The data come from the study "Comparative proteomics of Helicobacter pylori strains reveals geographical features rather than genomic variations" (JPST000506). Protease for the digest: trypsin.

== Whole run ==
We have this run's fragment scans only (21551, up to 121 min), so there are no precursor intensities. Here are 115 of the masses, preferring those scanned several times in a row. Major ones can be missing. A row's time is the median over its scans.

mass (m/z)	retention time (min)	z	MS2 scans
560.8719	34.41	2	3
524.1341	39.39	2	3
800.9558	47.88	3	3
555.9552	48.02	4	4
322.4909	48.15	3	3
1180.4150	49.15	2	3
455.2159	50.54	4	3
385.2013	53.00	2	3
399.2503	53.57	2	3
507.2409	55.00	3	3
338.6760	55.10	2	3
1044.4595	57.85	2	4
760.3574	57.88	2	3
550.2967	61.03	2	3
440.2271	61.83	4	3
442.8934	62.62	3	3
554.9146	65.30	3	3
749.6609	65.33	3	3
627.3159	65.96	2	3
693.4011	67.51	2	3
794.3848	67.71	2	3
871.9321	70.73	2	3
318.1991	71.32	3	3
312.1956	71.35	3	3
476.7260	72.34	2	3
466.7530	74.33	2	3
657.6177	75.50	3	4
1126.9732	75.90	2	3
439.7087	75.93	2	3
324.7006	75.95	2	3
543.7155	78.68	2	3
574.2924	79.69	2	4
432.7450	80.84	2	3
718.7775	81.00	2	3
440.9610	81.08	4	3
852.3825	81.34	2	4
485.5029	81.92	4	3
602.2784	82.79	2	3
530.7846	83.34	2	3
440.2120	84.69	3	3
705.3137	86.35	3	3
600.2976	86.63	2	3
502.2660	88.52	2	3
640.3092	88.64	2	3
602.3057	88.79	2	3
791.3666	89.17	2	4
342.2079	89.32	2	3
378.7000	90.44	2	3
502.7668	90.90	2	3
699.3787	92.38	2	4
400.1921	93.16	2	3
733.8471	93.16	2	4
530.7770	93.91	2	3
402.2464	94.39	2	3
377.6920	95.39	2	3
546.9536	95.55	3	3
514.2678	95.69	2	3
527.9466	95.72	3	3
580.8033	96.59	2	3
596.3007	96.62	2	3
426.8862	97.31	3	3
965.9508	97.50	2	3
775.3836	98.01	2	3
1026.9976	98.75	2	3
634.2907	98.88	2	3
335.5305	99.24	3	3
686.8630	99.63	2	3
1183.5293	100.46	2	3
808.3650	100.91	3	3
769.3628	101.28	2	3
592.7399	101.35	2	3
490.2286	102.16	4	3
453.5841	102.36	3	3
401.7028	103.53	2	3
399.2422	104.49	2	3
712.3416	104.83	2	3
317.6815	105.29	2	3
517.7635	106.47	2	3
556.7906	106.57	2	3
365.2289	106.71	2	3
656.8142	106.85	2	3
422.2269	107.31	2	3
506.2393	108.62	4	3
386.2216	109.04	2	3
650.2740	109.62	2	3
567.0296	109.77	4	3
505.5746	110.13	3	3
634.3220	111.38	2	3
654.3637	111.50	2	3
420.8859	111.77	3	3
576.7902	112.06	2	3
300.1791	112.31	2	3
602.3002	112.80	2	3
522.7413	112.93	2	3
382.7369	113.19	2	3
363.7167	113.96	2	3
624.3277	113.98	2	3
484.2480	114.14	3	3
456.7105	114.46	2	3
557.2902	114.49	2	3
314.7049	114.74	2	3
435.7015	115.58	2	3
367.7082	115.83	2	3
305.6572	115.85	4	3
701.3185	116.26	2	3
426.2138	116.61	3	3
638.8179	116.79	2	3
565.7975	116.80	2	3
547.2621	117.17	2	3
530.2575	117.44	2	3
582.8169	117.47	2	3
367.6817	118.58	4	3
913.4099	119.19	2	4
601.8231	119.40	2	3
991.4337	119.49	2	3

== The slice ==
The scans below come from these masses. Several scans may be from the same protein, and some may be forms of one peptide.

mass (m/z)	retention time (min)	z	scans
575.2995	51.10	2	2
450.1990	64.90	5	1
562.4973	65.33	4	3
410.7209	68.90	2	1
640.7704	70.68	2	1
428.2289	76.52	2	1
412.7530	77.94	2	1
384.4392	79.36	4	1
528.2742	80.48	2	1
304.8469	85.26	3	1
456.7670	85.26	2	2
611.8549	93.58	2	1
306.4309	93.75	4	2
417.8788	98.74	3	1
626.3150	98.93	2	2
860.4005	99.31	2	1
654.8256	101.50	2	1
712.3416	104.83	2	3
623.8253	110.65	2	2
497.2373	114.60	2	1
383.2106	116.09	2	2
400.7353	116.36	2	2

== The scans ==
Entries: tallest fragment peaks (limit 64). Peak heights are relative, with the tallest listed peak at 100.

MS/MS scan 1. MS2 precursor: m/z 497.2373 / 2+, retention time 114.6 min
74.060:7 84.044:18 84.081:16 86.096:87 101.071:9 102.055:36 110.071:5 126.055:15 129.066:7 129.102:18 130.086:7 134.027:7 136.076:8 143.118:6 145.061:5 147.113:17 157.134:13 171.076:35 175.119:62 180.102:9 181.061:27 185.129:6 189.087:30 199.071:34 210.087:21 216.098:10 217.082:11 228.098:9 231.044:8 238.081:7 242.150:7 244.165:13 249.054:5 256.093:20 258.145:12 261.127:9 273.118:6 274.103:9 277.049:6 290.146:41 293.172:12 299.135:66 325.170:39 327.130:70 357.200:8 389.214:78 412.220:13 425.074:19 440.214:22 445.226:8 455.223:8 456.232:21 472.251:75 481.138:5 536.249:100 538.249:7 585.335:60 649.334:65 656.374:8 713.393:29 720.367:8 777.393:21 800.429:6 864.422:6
Annotation:
84.044: imm. E-H2O
86.096: imm. L/I
101.071: internal GA-CO
102.055: a1
129.066: internal GA
145.061: internal SG
157.134: internal AL-CO
175.119: y1
185.129: internal AL
189.087: a2
199.071: b2-H2O
216.098: internal SGA
217.082: b2
242.150: internal GAL
256.093: b3-H2O
261.127: internal LM(ox)
273.118: y2-NH3
274.103: b3
290.146: y2
293.172: y5-CH4SO++
325.170: y5++
327.130: b4-H2O
389.214: y3
440.214: b5-H2O
472.251: y4-CH4SO
536.249: y4
585.335: y5-CH4SO
649.334: y5
656.374: y6-CH4SO
713.393: y7-CH4SO
720.367: y6
777.393: y7
800.429: y8-CH4SO
864.422: y8
Best match: ESGALM(ox)VDR - firm, 99%
Protein: Inorganic pyrophosphatase (ppa, P56153)

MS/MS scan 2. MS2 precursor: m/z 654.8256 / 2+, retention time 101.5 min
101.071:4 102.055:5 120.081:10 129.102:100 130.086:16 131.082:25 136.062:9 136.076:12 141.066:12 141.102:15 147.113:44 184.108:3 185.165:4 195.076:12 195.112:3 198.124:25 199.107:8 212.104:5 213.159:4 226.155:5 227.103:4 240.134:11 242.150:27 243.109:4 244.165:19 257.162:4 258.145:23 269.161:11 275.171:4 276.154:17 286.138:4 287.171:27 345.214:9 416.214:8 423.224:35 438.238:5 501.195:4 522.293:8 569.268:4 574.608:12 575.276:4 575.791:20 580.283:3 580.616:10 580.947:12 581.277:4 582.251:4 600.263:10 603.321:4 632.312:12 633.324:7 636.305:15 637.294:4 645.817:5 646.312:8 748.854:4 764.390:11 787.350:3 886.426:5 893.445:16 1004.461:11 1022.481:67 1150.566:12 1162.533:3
Annotation:
101.071: imm. Q
102.055: imm. E
120.081: imm. F
129.102: y1-H2O
130.086: y1-NH3
131.082: a1
147.113: y1
243.109: internal NQ
258.145: y2-H2O
269.161: b2-H2O
276.154: y2
287.171: b2
416.214: b3
423.224: y3
501.195: internal EENQ
522.293: y4
575.791: y9++
633.324: y5-NH3
645.817: p-H2O++
646.312: p-NH3++
764.390: y6
787.350: b6
886.426: b7
893.445: y7
1004.461: y8-H2O
1022.481: y8
1150.566: y9
1162.533: b9
Best match: (cam)-TKEENQVFEK - good, 85%
Protein: Phosphoenolpyruvate synthase (ppsA, Q9ZMV4)

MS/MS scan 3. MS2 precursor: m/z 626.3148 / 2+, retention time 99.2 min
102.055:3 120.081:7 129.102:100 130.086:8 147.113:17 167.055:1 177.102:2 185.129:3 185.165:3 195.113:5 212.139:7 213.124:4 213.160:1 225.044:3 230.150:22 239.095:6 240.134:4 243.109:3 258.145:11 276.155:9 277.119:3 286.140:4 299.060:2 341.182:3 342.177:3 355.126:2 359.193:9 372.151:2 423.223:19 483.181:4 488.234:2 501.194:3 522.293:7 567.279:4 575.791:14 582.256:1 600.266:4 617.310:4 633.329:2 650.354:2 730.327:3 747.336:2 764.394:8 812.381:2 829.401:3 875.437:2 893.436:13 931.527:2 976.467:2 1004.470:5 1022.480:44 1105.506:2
Compared with scan 2, this peptide measures about 57.02 Da lighter. The peaks in common include that scan's y1, y2, y3, y4, y6, y7, y8 and y9++. Moved by the same mass: scan 2's b2 to 230.150, b3 to 359.193, b7 to 829.401, b9 to 1105.506.
Annotation:
102.055: imm. E
120.081: imm. F
129.102: y1-H2O
130.086: y1-NH3
147.113: y1
212.139: b2-H2O
213.124: b2-NH3
230.150: b2
243.109: internal NQ
258.145: y2-H2O
276.155: y2
277.119: internal FE
341.182: b3-H2O
342.177: internal NQV
359.193: b3
372.151: internal ENQ
423.223: y3
488.234: b4
501.194: internal EENQ
522.293: y4
567.279: y9-NH3++
575.791: y9++
617.310: p-H2O++
633.329: y5-NH3
650.354: y5
764.394: y6
812.381: b7-NH3
829.401: b7
893.436: y7
976.467: b8
1004.470: y8-H2O
1022.480: y8
1105.506: b9
Best match: TKEENQVFEK - firm, 99%
Protein: Phosphoenolpyruvate synthase (ppsA, Q9ZMV4)

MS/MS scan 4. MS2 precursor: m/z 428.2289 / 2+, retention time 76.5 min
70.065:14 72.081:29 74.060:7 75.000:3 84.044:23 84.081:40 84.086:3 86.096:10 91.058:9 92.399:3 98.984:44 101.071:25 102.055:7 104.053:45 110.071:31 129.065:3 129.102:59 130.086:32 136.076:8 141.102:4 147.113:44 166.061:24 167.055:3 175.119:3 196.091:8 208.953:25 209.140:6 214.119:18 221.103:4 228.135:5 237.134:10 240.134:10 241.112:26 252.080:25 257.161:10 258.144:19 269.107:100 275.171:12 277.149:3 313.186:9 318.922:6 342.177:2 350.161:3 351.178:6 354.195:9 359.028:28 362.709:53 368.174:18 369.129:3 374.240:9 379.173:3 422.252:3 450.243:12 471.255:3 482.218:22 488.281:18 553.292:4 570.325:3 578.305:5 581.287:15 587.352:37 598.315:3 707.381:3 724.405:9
Annotation:
72.081: imm. V
84.044: imm. Q-NH3
84.081: imm. K-NH3
101.071: imm. Q
104.053: imm. M
110.071: imm. H
129.102: y1-H2O
130.086: y1-NH3
147.113: y1
209.140: internal HV-CO
214.119: internal VN
228.135: internal VQ
237.134: internal HV
241.112: a2
257.161: y2-H2O
258.144: y2-NH3
269.107: b2
275.171: y2
313.186: internal VNV
342.177: internal NVQ
350.161: b3-H2O
351.178: internal HVN
354.195: y6-NH3++
362.709: y6++
368.174: b3
374.240: y3
450.243: internal HVNV
471.255: y4-NH3
482.218: b4
488.281: y4
553.292: a5
570.325: y5-NH3
581.287: b5
587.352: y5
707.381: y6-NH3
724.405: y6
Best match: MHVNVQK - firm, 99%
Protein: Uncharacterized MscS family protein HP_0415 (HP_0415, O25170)

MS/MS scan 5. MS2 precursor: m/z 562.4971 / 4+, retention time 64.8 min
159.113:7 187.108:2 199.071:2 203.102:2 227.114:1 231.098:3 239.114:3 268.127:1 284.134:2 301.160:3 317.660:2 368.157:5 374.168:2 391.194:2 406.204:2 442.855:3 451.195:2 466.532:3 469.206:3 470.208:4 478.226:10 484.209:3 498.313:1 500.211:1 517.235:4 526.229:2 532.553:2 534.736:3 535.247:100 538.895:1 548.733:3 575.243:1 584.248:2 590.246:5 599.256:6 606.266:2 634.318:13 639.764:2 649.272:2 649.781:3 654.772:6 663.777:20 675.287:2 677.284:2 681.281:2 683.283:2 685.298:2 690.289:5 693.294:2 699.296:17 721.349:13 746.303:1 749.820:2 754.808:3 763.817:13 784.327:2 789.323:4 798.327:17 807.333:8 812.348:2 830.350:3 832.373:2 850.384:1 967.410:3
Annotation:
159.113: internal SV-CO
187.108: internal SV
203.102: a2
231.098: b2
239.114: internal HT
268.127: y5++
301.160: internal GSR
317.660: y6++
368.157: b3
374.168: y3-NH3
391.194: y3
442.855: b11+++
451.195: b4-H2O
466.532: b12+++
469.206: b4
478.226: y4
484.209: b8++
517.235: y5-H2O
534.736: b9++
535.247: y5
590.246: b10-H2O++
599.256: b10++
606.266: b5
634.318: y6
654.772: b11-H2O++
663.777: b11++
675.287: b6-H2O
690.289: b12-H2O++
693.294: b6
699.296: b12++
721.349: y7
754.808: b13-H2O++
763.817: b13++
798.327: b14-H2O++
807.333: b14++
812.348: b7-H2O
830.350: b7
832.373: y8-H2O
850.384: y8
967.410: b8
Best match: TEHTHSHHTEEAESVGSRSE - fair, 75%

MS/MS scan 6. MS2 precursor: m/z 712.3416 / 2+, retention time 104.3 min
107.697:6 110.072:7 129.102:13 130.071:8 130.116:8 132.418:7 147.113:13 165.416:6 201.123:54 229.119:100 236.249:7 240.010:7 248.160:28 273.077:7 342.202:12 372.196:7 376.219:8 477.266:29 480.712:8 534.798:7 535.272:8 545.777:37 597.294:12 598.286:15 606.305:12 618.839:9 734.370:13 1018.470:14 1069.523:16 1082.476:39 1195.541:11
Annotation:
129.102: y1-H2O
147.113: y1
201.123: a2
229.119: b2
248.160: y2
342.202: b3
376.219: y3
477.266: y4
598.286: y10++
606.305: y5
734.370: y6
1082.476: y9
Best match: VELSNM(ox)QETQTK - firm, 99%
Protein: Phosphoenolpyruvate synthase (ppsA, Q9ZMV4)

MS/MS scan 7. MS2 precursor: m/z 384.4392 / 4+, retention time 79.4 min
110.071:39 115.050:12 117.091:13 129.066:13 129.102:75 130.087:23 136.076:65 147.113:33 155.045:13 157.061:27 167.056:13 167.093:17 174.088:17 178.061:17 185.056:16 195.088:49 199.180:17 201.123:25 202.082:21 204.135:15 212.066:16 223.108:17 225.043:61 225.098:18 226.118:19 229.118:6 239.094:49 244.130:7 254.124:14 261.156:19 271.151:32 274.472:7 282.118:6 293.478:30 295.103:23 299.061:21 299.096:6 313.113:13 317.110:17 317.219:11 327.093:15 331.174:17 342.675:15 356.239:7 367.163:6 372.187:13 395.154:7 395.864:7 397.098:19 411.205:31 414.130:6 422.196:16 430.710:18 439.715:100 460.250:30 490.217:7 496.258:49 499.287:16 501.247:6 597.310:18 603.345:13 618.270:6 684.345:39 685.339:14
Annotation:
110.071: imm. H
129.102: y1-H2O
130.087: y1-NH3
147.113: y1
174.088: a2
185.056: b2-NH3
202.082: b2
244.130: y2-NH3
261.156: y2
274.472: y7+++
282.118: internal GHS
293.478: y8+++
299.096: b3-NH3
317.110: internal SND
331.174: y9+++
342.675: y6++
372.187: y3-NH3
411.205: y7++
414.130: b4-NH3
430.710: y8-H2O++
439.715: y8++
460.250: y4
496.258: y9++
597.310: y5
684.345: y6
Best match: NSNDLIGHSHAQNK - firm, 99%
Protein: 7-cyano-7-deazaguanine synthase (queC, O25356)

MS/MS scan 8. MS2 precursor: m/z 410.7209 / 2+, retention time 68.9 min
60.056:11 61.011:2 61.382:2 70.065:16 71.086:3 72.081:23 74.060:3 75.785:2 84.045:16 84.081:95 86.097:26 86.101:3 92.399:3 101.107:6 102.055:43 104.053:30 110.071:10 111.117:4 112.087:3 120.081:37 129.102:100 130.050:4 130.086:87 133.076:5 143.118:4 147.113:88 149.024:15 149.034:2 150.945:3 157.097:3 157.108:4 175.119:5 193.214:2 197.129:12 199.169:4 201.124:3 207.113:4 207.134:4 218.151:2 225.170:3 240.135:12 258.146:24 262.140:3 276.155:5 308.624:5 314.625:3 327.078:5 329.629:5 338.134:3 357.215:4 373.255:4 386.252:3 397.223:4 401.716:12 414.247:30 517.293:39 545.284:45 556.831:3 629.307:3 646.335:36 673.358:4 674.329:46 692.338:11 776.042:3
Annotation: none made
Best match: not identified

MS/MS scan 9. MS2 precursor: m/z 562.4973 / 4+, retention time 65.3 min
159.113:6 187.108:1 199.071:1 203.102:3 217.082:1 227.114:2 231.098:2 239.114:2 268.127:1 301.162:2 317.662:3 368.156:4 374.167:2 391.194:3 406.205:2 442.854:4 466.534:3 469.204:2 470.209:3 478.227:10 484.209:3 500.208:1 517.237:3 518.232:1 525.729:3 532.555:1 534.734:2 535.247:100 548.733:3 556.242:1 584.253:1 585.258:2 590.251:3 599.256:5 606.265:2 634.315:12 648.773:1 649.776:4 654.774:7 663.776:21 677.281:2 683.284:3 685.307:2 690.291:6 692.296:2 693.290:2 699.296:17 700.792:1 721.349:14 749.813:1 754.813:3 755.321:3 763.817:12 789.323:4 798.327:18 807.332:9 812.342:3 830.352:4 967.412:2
Annotation:
159.113: internal SV-CO
187.108: internal SV
203.102: a2
217.082: y2-H2O
231.098: b2
239.114: internal HT
268.127: y5++
301.162: internal GSR
317.662: y6++
368.156: b3
374.167: y3-NH3
391.194: y3
442.854: b11+++
466.534: b12+++
469.204: b4
478.227: y4
484.209: b8++
517.237: y5-H2O
534.734: b9++
535.247: y5
599.256: b10++
606.265: b5
634.315: y6
654.774: b11-H2O++
663.776: b11++
690.291: b12-H2O++
693.290: b6
699.296: b12++
721.349: y7
754.813: b13-H2O++
755.321: b13-H2O++ 13C
763.817: b13++
798.327: b14-H2O++
807.332: b14++
812.342: b7-H2O
830.352: b7
967.412: b8
Best match: TEHTHSHHTEEAESVGSRSE - fair, 75%

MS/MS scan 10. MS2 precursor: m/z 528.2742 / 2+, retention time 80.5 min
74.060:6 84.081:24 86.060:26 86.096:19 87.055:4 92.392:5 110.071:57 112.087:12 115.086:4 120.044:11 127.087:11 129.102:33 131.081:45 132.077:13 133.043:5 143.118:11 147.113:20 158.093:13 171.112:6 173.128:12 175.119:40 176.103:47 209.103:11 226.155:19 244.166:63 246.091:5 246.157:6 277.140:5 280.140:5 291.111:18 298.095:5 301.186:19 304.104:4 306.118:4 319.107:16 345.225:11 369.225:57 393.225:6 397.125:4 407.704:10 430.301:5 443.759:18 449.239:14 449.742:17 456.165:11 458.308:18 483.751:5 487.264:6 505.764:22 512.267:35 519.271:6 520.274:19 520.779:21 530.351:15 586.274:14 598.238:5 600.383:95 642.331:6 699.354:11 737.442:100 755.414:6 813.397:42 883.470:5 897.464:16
Annotation:
74.060: imm. T
86.096: imm. L/I
110.071: imm. H
112.087: imm. R-NH3
131.081: a1
133.043: imm. C(cam)
143.118: internal VA-CO
158.093: y1-NH3
171.112: internal VA
175.119: y1
209.103: internal HA
246.157: y2
280.140: internal HAA
291.111: a2
298.095: internal C(cam)H
319.107: b2
345.225: y3
369.225: y7++
393.225: internal HAAI
449.239: y8++
456.165: b3
458.308: y4
519.271: p-H2O++
598.238: b5
600.383: y6
737.442: y7
897.464: y8
Best match: (cam)-TC(cam)HAAIVAR - good, 85%
Protein: Phosphoenolpyruvate synthase (ppsA, Q9ZMV4)

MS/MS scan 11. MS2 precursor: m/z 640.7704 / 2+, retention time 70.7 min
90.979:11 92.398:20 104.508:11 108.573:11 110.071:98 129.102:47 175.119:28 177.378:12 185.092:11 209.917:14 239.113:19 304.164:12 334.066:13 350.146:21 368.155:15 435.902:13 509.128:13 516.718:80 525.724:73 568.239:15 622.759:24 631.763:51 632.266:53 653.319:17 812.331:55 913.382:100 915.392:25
Annotation:
110.071: imm. H
175.119: y1
239.113: internal TH
304.164: y2
350.146: b3-H2O
368.155: b3
516.718: y8-H2O++
525.724: y8++
631.763: p-H2O++
632.266: p-NH3++
812.331: y6
913.382: y7
Best match: ETHTC(cam)YQGER - firm, 99%
Protein: 7-cyano-7-deazaguanine synthase (queC, O25356)

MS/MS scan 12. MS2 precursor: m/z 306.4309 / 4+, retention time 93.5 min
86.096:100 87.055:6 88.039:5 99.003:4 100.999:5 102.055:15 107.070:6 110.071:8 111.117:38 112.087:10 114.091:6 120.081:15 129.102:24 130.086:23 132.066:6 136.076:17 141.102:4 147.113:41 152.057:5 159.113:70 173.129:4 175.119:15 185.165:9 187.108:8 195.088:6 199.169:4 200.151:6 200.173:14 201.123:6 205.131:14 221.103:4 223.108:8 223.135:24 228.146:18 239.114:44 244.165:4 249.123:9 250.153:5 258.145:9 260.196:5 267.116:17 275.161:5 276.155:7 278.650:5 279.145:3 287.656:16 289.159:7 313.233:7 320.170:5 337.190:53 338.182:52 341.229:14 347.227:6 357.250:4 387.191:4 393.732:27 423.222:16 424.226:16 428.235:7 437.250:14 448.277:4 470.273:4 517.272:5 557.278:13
Annotation:
86.096: imm. L/I
87.055: imm. N
102.055: imm. E
110.071: imm. H
112.087: imm. R-NH3
175.119: y1
221.103: b2-H2O
223.135: y3++
239.114: b2
278.650: y4-H2O++
279.145: y4-NH3++
287.656: y4++
320.170: b3-H2O
337.190: y5++
338.182: b3
393.732: y6++
428.235: y3-NH3
437.250: b4
557.278: y4-NH3
Best match: THVVLVENRR - firm, 99%
Protein: tRNA-2-methylthio-N(6)-dimethylallyladenosine synthase (miaB, P56131)

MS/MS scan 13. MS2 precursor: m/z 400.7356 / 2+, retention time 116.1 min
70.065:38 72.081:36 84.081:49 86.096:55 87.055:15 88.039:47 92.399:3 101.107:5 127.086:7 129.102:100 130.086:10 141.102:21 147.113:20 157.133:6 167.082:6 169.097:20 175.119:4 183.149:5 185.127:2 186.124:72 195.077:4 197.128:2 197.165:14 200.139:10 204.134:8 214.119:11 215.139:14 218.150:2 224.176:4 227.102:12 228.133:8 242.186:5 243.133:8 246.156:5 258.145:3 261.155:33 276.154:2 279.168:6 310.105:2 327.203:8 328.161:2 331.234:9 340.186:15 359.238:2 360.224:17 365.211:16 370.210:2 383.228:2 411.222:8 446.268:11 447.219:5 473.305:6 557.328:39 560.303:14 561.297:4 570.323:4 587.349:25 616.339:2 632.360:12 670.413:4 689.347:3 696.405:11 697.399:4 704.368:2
Annotation:
72.081: imm. V
84.081: imm. K-NH3
86.096: imm. L/I
87.055: a1
101.107: imm. K
129.102: y1-H2O
130.086: y1-NH3
147.113: y1
186.124: a2
204.134: y2
214.119: b2
261.155: y3
327.203: internal VNL
328.161: b3
360.224: y4
473.305: y5
570.323: y6-NH3
587.349: y6
Best match: NVNLVGGK - firm, 99%
Protein: Phosphoenolpyruvate synthase (ppsA, Q9ZMV4)

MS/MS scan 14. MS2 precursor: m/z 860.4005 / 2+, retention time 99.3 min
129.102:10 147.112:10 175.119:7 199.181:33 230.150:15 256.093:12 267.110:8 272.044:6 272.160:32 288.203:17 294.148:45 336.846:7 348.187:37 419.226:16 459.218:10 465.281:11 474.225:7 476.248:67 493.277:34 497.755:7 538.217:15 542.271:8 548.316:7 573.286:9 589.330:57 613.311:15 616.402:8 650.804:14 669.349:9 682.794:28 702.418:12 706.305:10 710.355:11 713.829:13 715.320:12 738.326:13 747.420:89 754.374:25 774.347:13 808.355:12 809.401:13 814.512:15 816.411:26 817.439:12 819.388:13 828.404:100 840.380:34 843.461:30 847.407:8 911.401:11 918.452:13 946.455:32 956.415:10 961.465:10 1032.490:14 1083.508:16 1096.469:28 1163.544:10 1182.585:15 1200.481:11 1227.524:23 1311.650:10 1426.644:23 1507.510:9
Annotation:
129.102: y1-H2O
147.112: y1
199.181: a2
230.150: y2-CH4SO
294.148: y2
465.281: a4
493.277: b4
538.217: y4
573.286: y5-CH4SO
682.794: y11++
713.829: b12++
774.347: y6
809.401: b7
828.404: p-CH4SO++
847.407: y7-CH4SO
911.401: y7
946.455: b8
1032.490: y9-CH4SO
1083.508: b9
1096.469: y9
1182.585: b10
1227.524: y10
1426.644: b12
Best match: IIEHMNAHHVEDM(ox)K - firm, 99%
Protein: Heme oxygenase HugZ (hugZ, O25087)

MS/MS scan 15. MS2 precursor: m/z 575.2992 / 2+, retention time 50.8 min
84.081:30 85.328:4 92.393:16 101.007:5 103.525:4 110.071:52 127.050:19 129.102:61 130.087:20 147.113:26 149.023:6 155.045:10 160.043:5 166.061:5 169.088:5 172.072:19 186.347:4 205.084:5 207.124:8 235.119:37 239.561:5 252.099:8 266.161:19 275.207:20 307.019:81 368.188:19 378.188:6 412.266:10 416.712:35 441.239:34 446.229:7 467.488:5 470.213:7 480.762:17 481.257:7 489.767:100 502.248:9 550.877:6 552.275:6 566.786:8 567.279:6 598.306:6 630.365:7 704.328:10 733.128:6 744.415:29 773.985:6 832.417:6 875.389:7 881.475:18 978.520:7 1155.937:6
Annotation:
84.081: imm. K-NH3
110.071: imm. H
129.102: y1-H2O
130.087: y1-NH3
147.113: y1
155.045: b2-NH3
172.072: b2
207.124: internal PH-CO
235.119: internal PH
252.099: b3-NH3
266.161: internal HK
275.207: y2
412.266: y3
441.239: y7++
470.213: internal HNFA
481.257: y8-NH3++
489.767: y8++
502.248: b9++
566.786: p-NH3++
630.365: y5
704.328: internal PHNFAH
744.415: y6
875.389: b8
881.475: y7
978.520: y8
Best match: GNPHNFAHKK - firm, 99%
Protein: Heme oxygenase HugZ (hugZ, O25087)

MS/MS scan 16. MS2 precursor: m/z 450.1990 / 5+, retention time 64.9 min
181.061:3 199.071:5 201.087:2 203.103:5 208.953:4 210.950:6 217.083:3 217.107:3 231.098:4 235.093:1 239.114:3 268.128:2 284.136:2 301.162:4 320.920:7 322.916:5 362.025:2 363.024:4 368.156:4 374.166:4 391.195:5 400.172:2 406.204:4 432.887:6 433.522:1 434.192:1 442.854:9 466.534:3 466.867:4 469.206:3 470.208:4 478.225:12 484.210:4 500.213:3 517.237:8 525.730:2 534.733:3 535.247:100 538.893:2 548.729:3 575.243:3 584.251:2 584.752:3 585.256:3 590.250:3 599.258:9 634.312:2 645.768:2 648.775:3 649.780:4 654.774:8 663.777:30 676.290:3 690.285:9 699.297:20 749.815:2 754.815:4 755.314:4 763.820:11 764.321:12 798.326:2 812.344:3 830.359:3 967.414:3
Annotation:
201.087: internal EA
203.103: a2
217.083: y2-H2O
231.098: b2
235.093: y2
239.114: internal HT
268.128: y5++
301.162: internal GSR
368.156: b3
374.166: y3-NH3
391.195: y3
442.854: b11+++
466.534: b12+++
466.867: b12+++ 13C
469.206: b4
478.225: y4
484.210: b8++
517.237: y5-H2O
534.733: b9++
535.247: y5
599.258: b10++
634.312: y6
654.774: b11-H2O++
663.777: b11++
690.285: b12-H2O++
699.297: b12++
754.815: b13-H2O++
755.314: b13-H2O++ 13C
763.820: b13++
764.321: b13++ 13C
798.326: b14-H2O++
812.344: b7-H2O
830.359: b7
967.414: b8
Best match: TEHTHSHHTEEAESVGSRSE - fair, 75%

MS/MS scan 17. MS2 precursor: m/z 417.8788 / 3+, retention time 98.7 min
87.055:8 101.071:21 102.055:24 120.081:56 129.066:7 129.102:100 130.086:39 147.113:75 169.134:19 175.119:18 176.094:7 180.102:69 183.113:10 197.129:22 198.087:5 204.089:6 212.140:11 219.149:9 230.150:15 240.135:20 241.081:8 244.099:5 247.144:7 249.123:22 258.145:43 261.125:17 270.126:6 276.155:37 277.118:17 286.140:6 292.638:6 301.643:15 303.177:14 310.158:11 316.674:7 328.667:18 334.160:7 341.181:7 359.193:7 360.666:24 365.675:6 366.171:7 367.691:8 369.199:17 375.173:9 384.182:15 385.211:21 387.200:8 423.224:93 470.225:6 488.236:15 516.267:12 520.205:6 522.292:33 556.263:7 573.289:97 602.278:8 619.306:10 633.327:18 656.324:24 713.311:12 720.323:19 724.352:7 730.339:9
Same neutral mass as scan 3, in a different charge state and at about the same time. The peaks in common include that scan's b2, b3, b4, y1, y2, y3 and y4.
Annotation:
87.055: imm. N
101.071: imm. Q
102.055: imm. E
120.081: imm. F
129.102: y1-H2O
130.086: y1-NH3
147.113: y1
180.102: b3++
212.140: b2-H2O
219.149: internal VF-CO
230.150: b2
247.144: internal VF
249.123: internal FE-CO
258.145: y2-H2O
276.155: y2
277.118: internal FE
292.638: b5-H2O++
301.643: b5++
316.674: y5-H2O++
341.181: b3-H2O
359.193: b3
365.675: b6++
423.224: y3
470.225: b4-H2O
488.236: b4
522.292: y4
602.278: b5
633.327: y5-NH3
713.311: b6-NH3
730.339: b6
Best match: TKEENQVFEK - firm, 99%
Protein: Phosphoenolpyruvate synthase (ppsA, Q9ZMV4)
Apparently also in the isolation window: LM(ox)GFGHR, charge 2, m/z 417.21; its peaks: y1 175.119, b2 261.125, y3 369.199, y4 516.267, y5 573.289, y6 720.323

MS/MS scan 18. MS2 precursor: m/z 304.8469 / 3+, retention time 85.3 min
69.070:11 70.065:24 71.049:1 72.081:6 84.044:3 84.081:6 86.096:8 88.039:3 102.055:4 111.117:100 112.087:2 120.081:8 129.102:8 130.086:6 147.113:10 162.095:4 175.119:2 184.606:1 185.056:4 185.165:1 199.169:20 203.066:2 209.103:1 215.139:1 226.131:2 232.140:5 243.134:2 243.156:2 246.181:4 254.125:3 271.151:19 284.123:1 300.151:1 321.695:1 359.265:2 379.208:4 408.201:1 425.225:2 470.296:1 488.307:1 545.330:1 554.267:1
Annotation:
70.065: imm. P
72.081: imm. V
84.044: imm. E-H2O
84.081: imm. K-NH3
86.096: imm. L/I
102.055: imm. E
112.087: imm. R-NH3
129.102: y1-H2O
130.086: y1-NH3
147.113: y1
184.606: b3++
243.156: a2
246.181: y2
254.125: b2-NH3
271.151: b2
284.123: internal PGE
321.695: y6++
359.265: y3
408.201: b4-NH3
425.225: b4
470.296: y4-H2O
488.307: y4
545.330: y5
554.267: b5
Best match: RNPGELVK - firm, 99%
Protein: tRNA-2-methylthio-N(6)-dimethylallyladenosine synthase (miaB, P56131)

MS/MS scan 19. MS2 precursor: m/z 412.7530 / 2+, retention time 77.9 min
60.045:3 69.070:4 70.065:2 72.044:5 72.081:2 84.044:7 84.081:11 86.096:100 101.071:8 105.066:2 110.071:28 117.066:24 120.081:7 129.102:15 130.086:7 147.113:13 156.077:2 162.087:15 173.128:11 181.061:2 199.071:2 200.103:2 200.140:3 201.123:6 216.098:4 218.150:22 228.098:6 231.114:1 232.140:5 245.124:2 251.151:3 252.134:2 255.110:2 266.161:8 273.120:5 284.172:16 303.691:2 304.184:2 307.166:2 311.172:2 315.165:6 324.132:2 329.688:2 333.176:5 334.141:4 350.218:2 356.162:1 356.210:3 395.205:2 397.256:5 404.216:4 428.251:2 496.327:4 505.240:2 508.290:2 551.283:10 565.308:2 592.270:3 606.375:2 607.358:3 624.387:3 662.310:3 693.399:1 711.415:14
Annotation:
60.045: imm. S
72.081: imm. V
84.044: imm. Q-NH3
84.081: imm. K-NH3
86.096: imm. L/I
101.071: imm. Q
110.071: imm. H
129.102: y1-H2O
130.086: y1-NH3
147.113: y1
173.128: a2
201.123: b2
216.098: internal SQ
251.151: internal IH
266.161: y2-H2O
284.172: y2
304.184: y5-NH3++
311.172: b3-H2O
315.165: internal SQV
350.218: internal VIH
356.210: y6++
397.256: y3
428.251: b4
496.327: y4
607.358: y5-NH3
624.387: y5
693.399: y6-H2O
711.415: y6
Best match: ISQVIHK - firm, 99%
Protein: tRNA-2-methylthio-N(6)-dimethylallyladenosine synthase (miaB, P56131)
Apparently also in the isolation window: HGSLIHSASDGR, charge 3, m/z 412.87; its peaks: y2 232.140, b4 395.205, y5 505.240, b5 508.290, y6 592.270

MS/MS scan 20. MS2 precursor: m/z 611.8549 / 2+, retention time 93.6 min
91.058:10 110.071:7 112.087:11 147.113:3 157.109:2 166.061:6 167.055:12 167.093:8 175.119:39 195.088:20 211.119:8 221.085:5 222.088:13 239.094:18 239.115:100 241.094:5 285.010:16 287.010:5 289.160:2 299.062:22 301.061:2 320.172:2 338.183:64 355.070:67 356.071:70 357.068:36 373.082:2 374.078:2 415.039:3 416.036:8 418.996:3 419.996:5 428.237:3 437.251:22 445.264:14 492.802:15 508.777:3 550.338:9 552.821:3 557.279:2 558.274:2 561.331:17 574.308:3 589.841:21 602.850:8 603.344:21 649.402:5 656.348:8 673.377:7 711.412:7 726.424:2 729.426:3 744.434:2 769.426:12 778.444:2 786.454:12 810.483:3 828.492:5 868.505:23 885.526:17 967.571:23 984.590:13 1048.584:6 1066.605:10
Same neutral mass as scan 12, at another charge and at about the same time. Recurring here: scan 12's b2, b3, b4 and y1.
Annotation:
110.071: imm. H
112.087: imm. R-NH3
157.109: y1-H2O
175.119: y1
211.119: a2
239.115: b2
320.172: b3-H2O
338.183: b3
428.237: y3-NH3
437.251: b4
445.264: y3
492.802: y8++
550.338: b5
552.821: y9-NH3++
557.279: y4-NH3
561.331: y9++
574.308: y4
602.850: p-H2O++
603.344: p-NH3++
649.402: b6
656.348: y5-NH3
673.377: y5
769.426: y6-NH3
778.444: b7
786.454: y6
868.505: y7-NH3
885.526: y7
967.571: y8-NH3
984.590: y8
1048.584: b9
Best match: THVVLVENRR - firm, 99%
Protein: tRNA-2-methylthio-N(6)-dimethylallyladenosine synthase (miaB, P56131)

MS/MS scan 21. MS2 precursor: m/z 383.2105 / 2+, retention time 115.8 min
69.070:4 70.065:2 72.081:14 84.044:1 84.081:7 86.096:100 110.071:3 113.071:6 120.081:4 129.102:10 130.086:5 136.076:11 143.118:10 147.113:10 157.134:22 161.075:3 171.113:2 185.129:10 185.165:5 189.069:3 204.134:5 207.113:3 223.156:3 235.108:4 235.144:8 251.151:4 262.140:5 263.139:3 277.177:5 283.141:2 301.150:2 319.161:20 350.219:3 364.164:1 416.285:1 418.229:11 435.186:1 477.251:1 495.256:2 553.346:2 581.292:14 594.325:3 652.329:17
Annotation:
72.081: imm. V
84.081: imm. K-NH3
86.096: imm. L/I
129.102: y1-H2O
130.086: y1-NH3
136.076: imm. Y
147.113: y1
157.134: a2
185.129: b2
207.113: internal AY-CO
235.108: internal AY
235.144: internal YV-CO
262.140: y2
263.139: internal YV
301.150: y3-H2O
319.161: y3
418.229: y4
435.186: internal YVGD
581.292: y5
652.329: y6
Best match: IAYVGDK - firm, 99%
Protein: Heme oxygenase HugZ (hugZ, O25087)

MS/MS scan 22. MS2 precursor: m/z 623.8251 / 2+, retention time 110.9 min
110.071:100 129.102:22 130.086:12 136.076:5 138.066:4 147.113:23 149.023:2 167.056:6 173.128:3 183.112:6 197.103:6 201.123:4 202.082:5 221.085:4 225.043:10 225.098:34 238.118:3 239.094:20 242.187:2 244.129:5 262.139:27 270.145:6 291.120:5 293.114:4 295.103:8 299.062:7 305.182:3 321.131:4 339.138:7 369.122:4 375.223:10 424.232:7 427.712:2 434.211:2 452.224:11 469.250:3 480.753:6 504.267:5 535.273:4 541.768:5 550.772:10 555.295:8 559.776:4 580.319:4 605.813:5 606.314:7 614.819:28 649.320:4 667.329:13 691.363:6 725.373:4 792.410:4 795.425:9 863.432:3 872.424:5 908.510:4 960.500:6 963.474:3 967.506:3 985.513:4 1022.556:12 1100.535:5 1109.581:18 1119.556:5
Annotation:
110.071: imm. H
129.102: y1-H2O
130.086: y1-NH3
136.076: imm. Y
147.113: y1
197.103: a2
202.082: internal SN
225.098: b2
242.187: internal IK
244.129: y2-H2O
262.139: y2
293.114: internal YE
321.131: b3-H2O
339.138: b3
375.223: y3
424.232: a4
427.712: b7-H2O++
434.211: b4-H2O
452.224: b4
504.267: y4
541.768: b9-H2O++
550.772: b9++
555.295: y9++
580.319: b5
614.819: p-H2O++
649.320: y5-H2O
667.329: y5
725.373: b6-H2O
795.425: y6
872.424: b7
908.510: y7
967.506: b8-H2O
985.513: b8
1022.556: y8
1100.535: b9
1109.581: y9
Best match: HSNIKYELDK - firm, 99%
Protein: Inorganic pyrophosphatase (ppa, P56153)

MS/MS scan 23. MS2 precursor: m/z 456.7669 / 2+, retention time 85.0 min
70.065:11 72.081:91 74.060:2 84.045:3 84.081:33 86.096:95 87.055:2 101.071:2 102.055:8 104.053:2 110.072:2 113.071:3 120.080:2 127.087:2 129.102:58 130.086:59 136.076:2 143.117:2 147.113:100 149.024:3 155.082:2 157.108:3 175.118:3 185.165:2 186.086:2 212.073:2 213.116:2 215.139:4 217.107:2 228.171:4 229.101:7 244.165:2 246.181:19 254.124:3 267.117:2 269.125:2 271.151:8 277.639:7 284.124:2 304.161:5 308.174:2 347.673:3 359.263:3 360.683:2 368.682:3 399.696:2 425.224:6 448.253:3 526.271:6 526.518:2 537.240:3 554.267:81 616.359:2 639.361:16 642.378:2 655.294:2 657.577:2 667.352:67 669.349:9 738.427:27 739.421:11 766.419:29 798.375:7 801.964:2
The same neutral mass as scan 18, in a different charge state and at about the same time. The peaks in common include scan 18's b2, b4, b5, y1, y2 and y3.
Annotation:
70.065: imm. P
72.081: imm. V
84.045: imm. E-H2O
84.081: imm. K-NH3
86.096: imm. L/I
87.055: imm. N
102.055: imm. E
127.087: internal PG-CO
129.102: y1-H2O
130.086: y1-NH3
147.113: y1
155.082: internal PG
213.116: b4++
228.171: y2-H2O
246.181: y2
254.124: b2-NH3
269.125: b5-NH3++
271.151: b2
277.639: b5++
284.124: internal PGE
359.263: y3
425.224: b4
448.253: p-NH3++
526.271: a5
537.240: b5-NH3
554.267: b5
639.361: a6
642.378: y6
667.352: b6
738.427: a7
766.419: b7
Best match: RNPGELVK - firm, 98%
Protein: tRNA-2-methylthio-N(6)-dimethylallyladenosine synthase (miaB, P56131)

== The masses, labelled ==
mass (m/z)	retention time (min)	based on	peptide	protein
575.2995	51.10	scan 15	GNPHNFAHKK	hugZ
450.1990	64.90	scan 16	TEHTHSHHTEEAESVGSRSE (uncertain)	-
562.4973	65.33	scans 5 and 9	TEHTHSHHTEEAESVGSRSE (uncertain)	-
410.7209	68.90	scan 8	unlabelled	-
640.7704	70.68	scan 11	ETHTC(cam)YQGER	queC
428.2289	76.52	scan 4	MHVNVQK	HP_0415
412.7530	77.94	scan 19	ISQVIHK	miaB
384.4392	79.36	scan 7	NSNDLIGHSHAQNK	queC
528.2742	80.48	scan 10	(cam)-TC(cam)HAAIVAR	ppsA
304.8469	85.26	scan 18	RNPGELVK	miaB
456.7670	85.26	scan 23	RNPGELVK	miaB
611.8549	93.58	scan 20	THVVLVENRR	miaB
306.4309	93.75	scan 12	THVVLVENRR	miaB
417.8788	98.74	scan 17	TKEENQVFEK	ppsA
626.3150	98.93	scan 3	TKEENQVFEK	ppsA
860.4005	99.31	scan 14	IIEHMNAHHVEDM(ox)K	hugZ
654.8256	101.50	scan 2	(cam)-TKEENQVFEK	ppsA
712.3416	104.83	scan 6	VELSNM(ox)QETQTK	ppsA
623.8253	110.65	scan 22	HSNIKYELDK	ppa
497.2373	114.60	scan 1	ESGALM(ox)VDR	ppa
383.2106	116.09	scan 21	IAYVGDK	hugZ
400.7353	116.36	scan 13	NVNLVGGK	ppsA

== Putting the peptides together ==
- Scans 1 and 22: 2 peptides of Inorganic pyrophosphatase (ppa, P56153). These scans cover residues 24-42 of its 173 residues.
- Scans 2, 3, 6, 10, 13 and 17: 4 peptides of Phosphoenolpyruvate synthase (ppsA, Q9ZMV4). These scans cover residues 14-21, 346-355, 428-436 and 483-494 of its 812 residues.
- Scans 7 and 11: 2 peptides of 7-cyano-7-deazaguanine synthase (queC, O25356). These scans cover residues 78-91 and 186-195 of its 226 residues.
- Scans 12, 18, 19, 20 and 23: 3 peptides of tRNA-2-methylthio-N(6)-dimethylallyladenosine synthase (miaB, P56131). These scans cover residues 106-112, 376-385 and 412-419 of its 437 residues.
- Scans 14, 15 and 21: 3 peptides of Heme oxygenase HugZ (hugZ, O25087). These scans cover residues 5-18 and 235-251 of its 251 residues.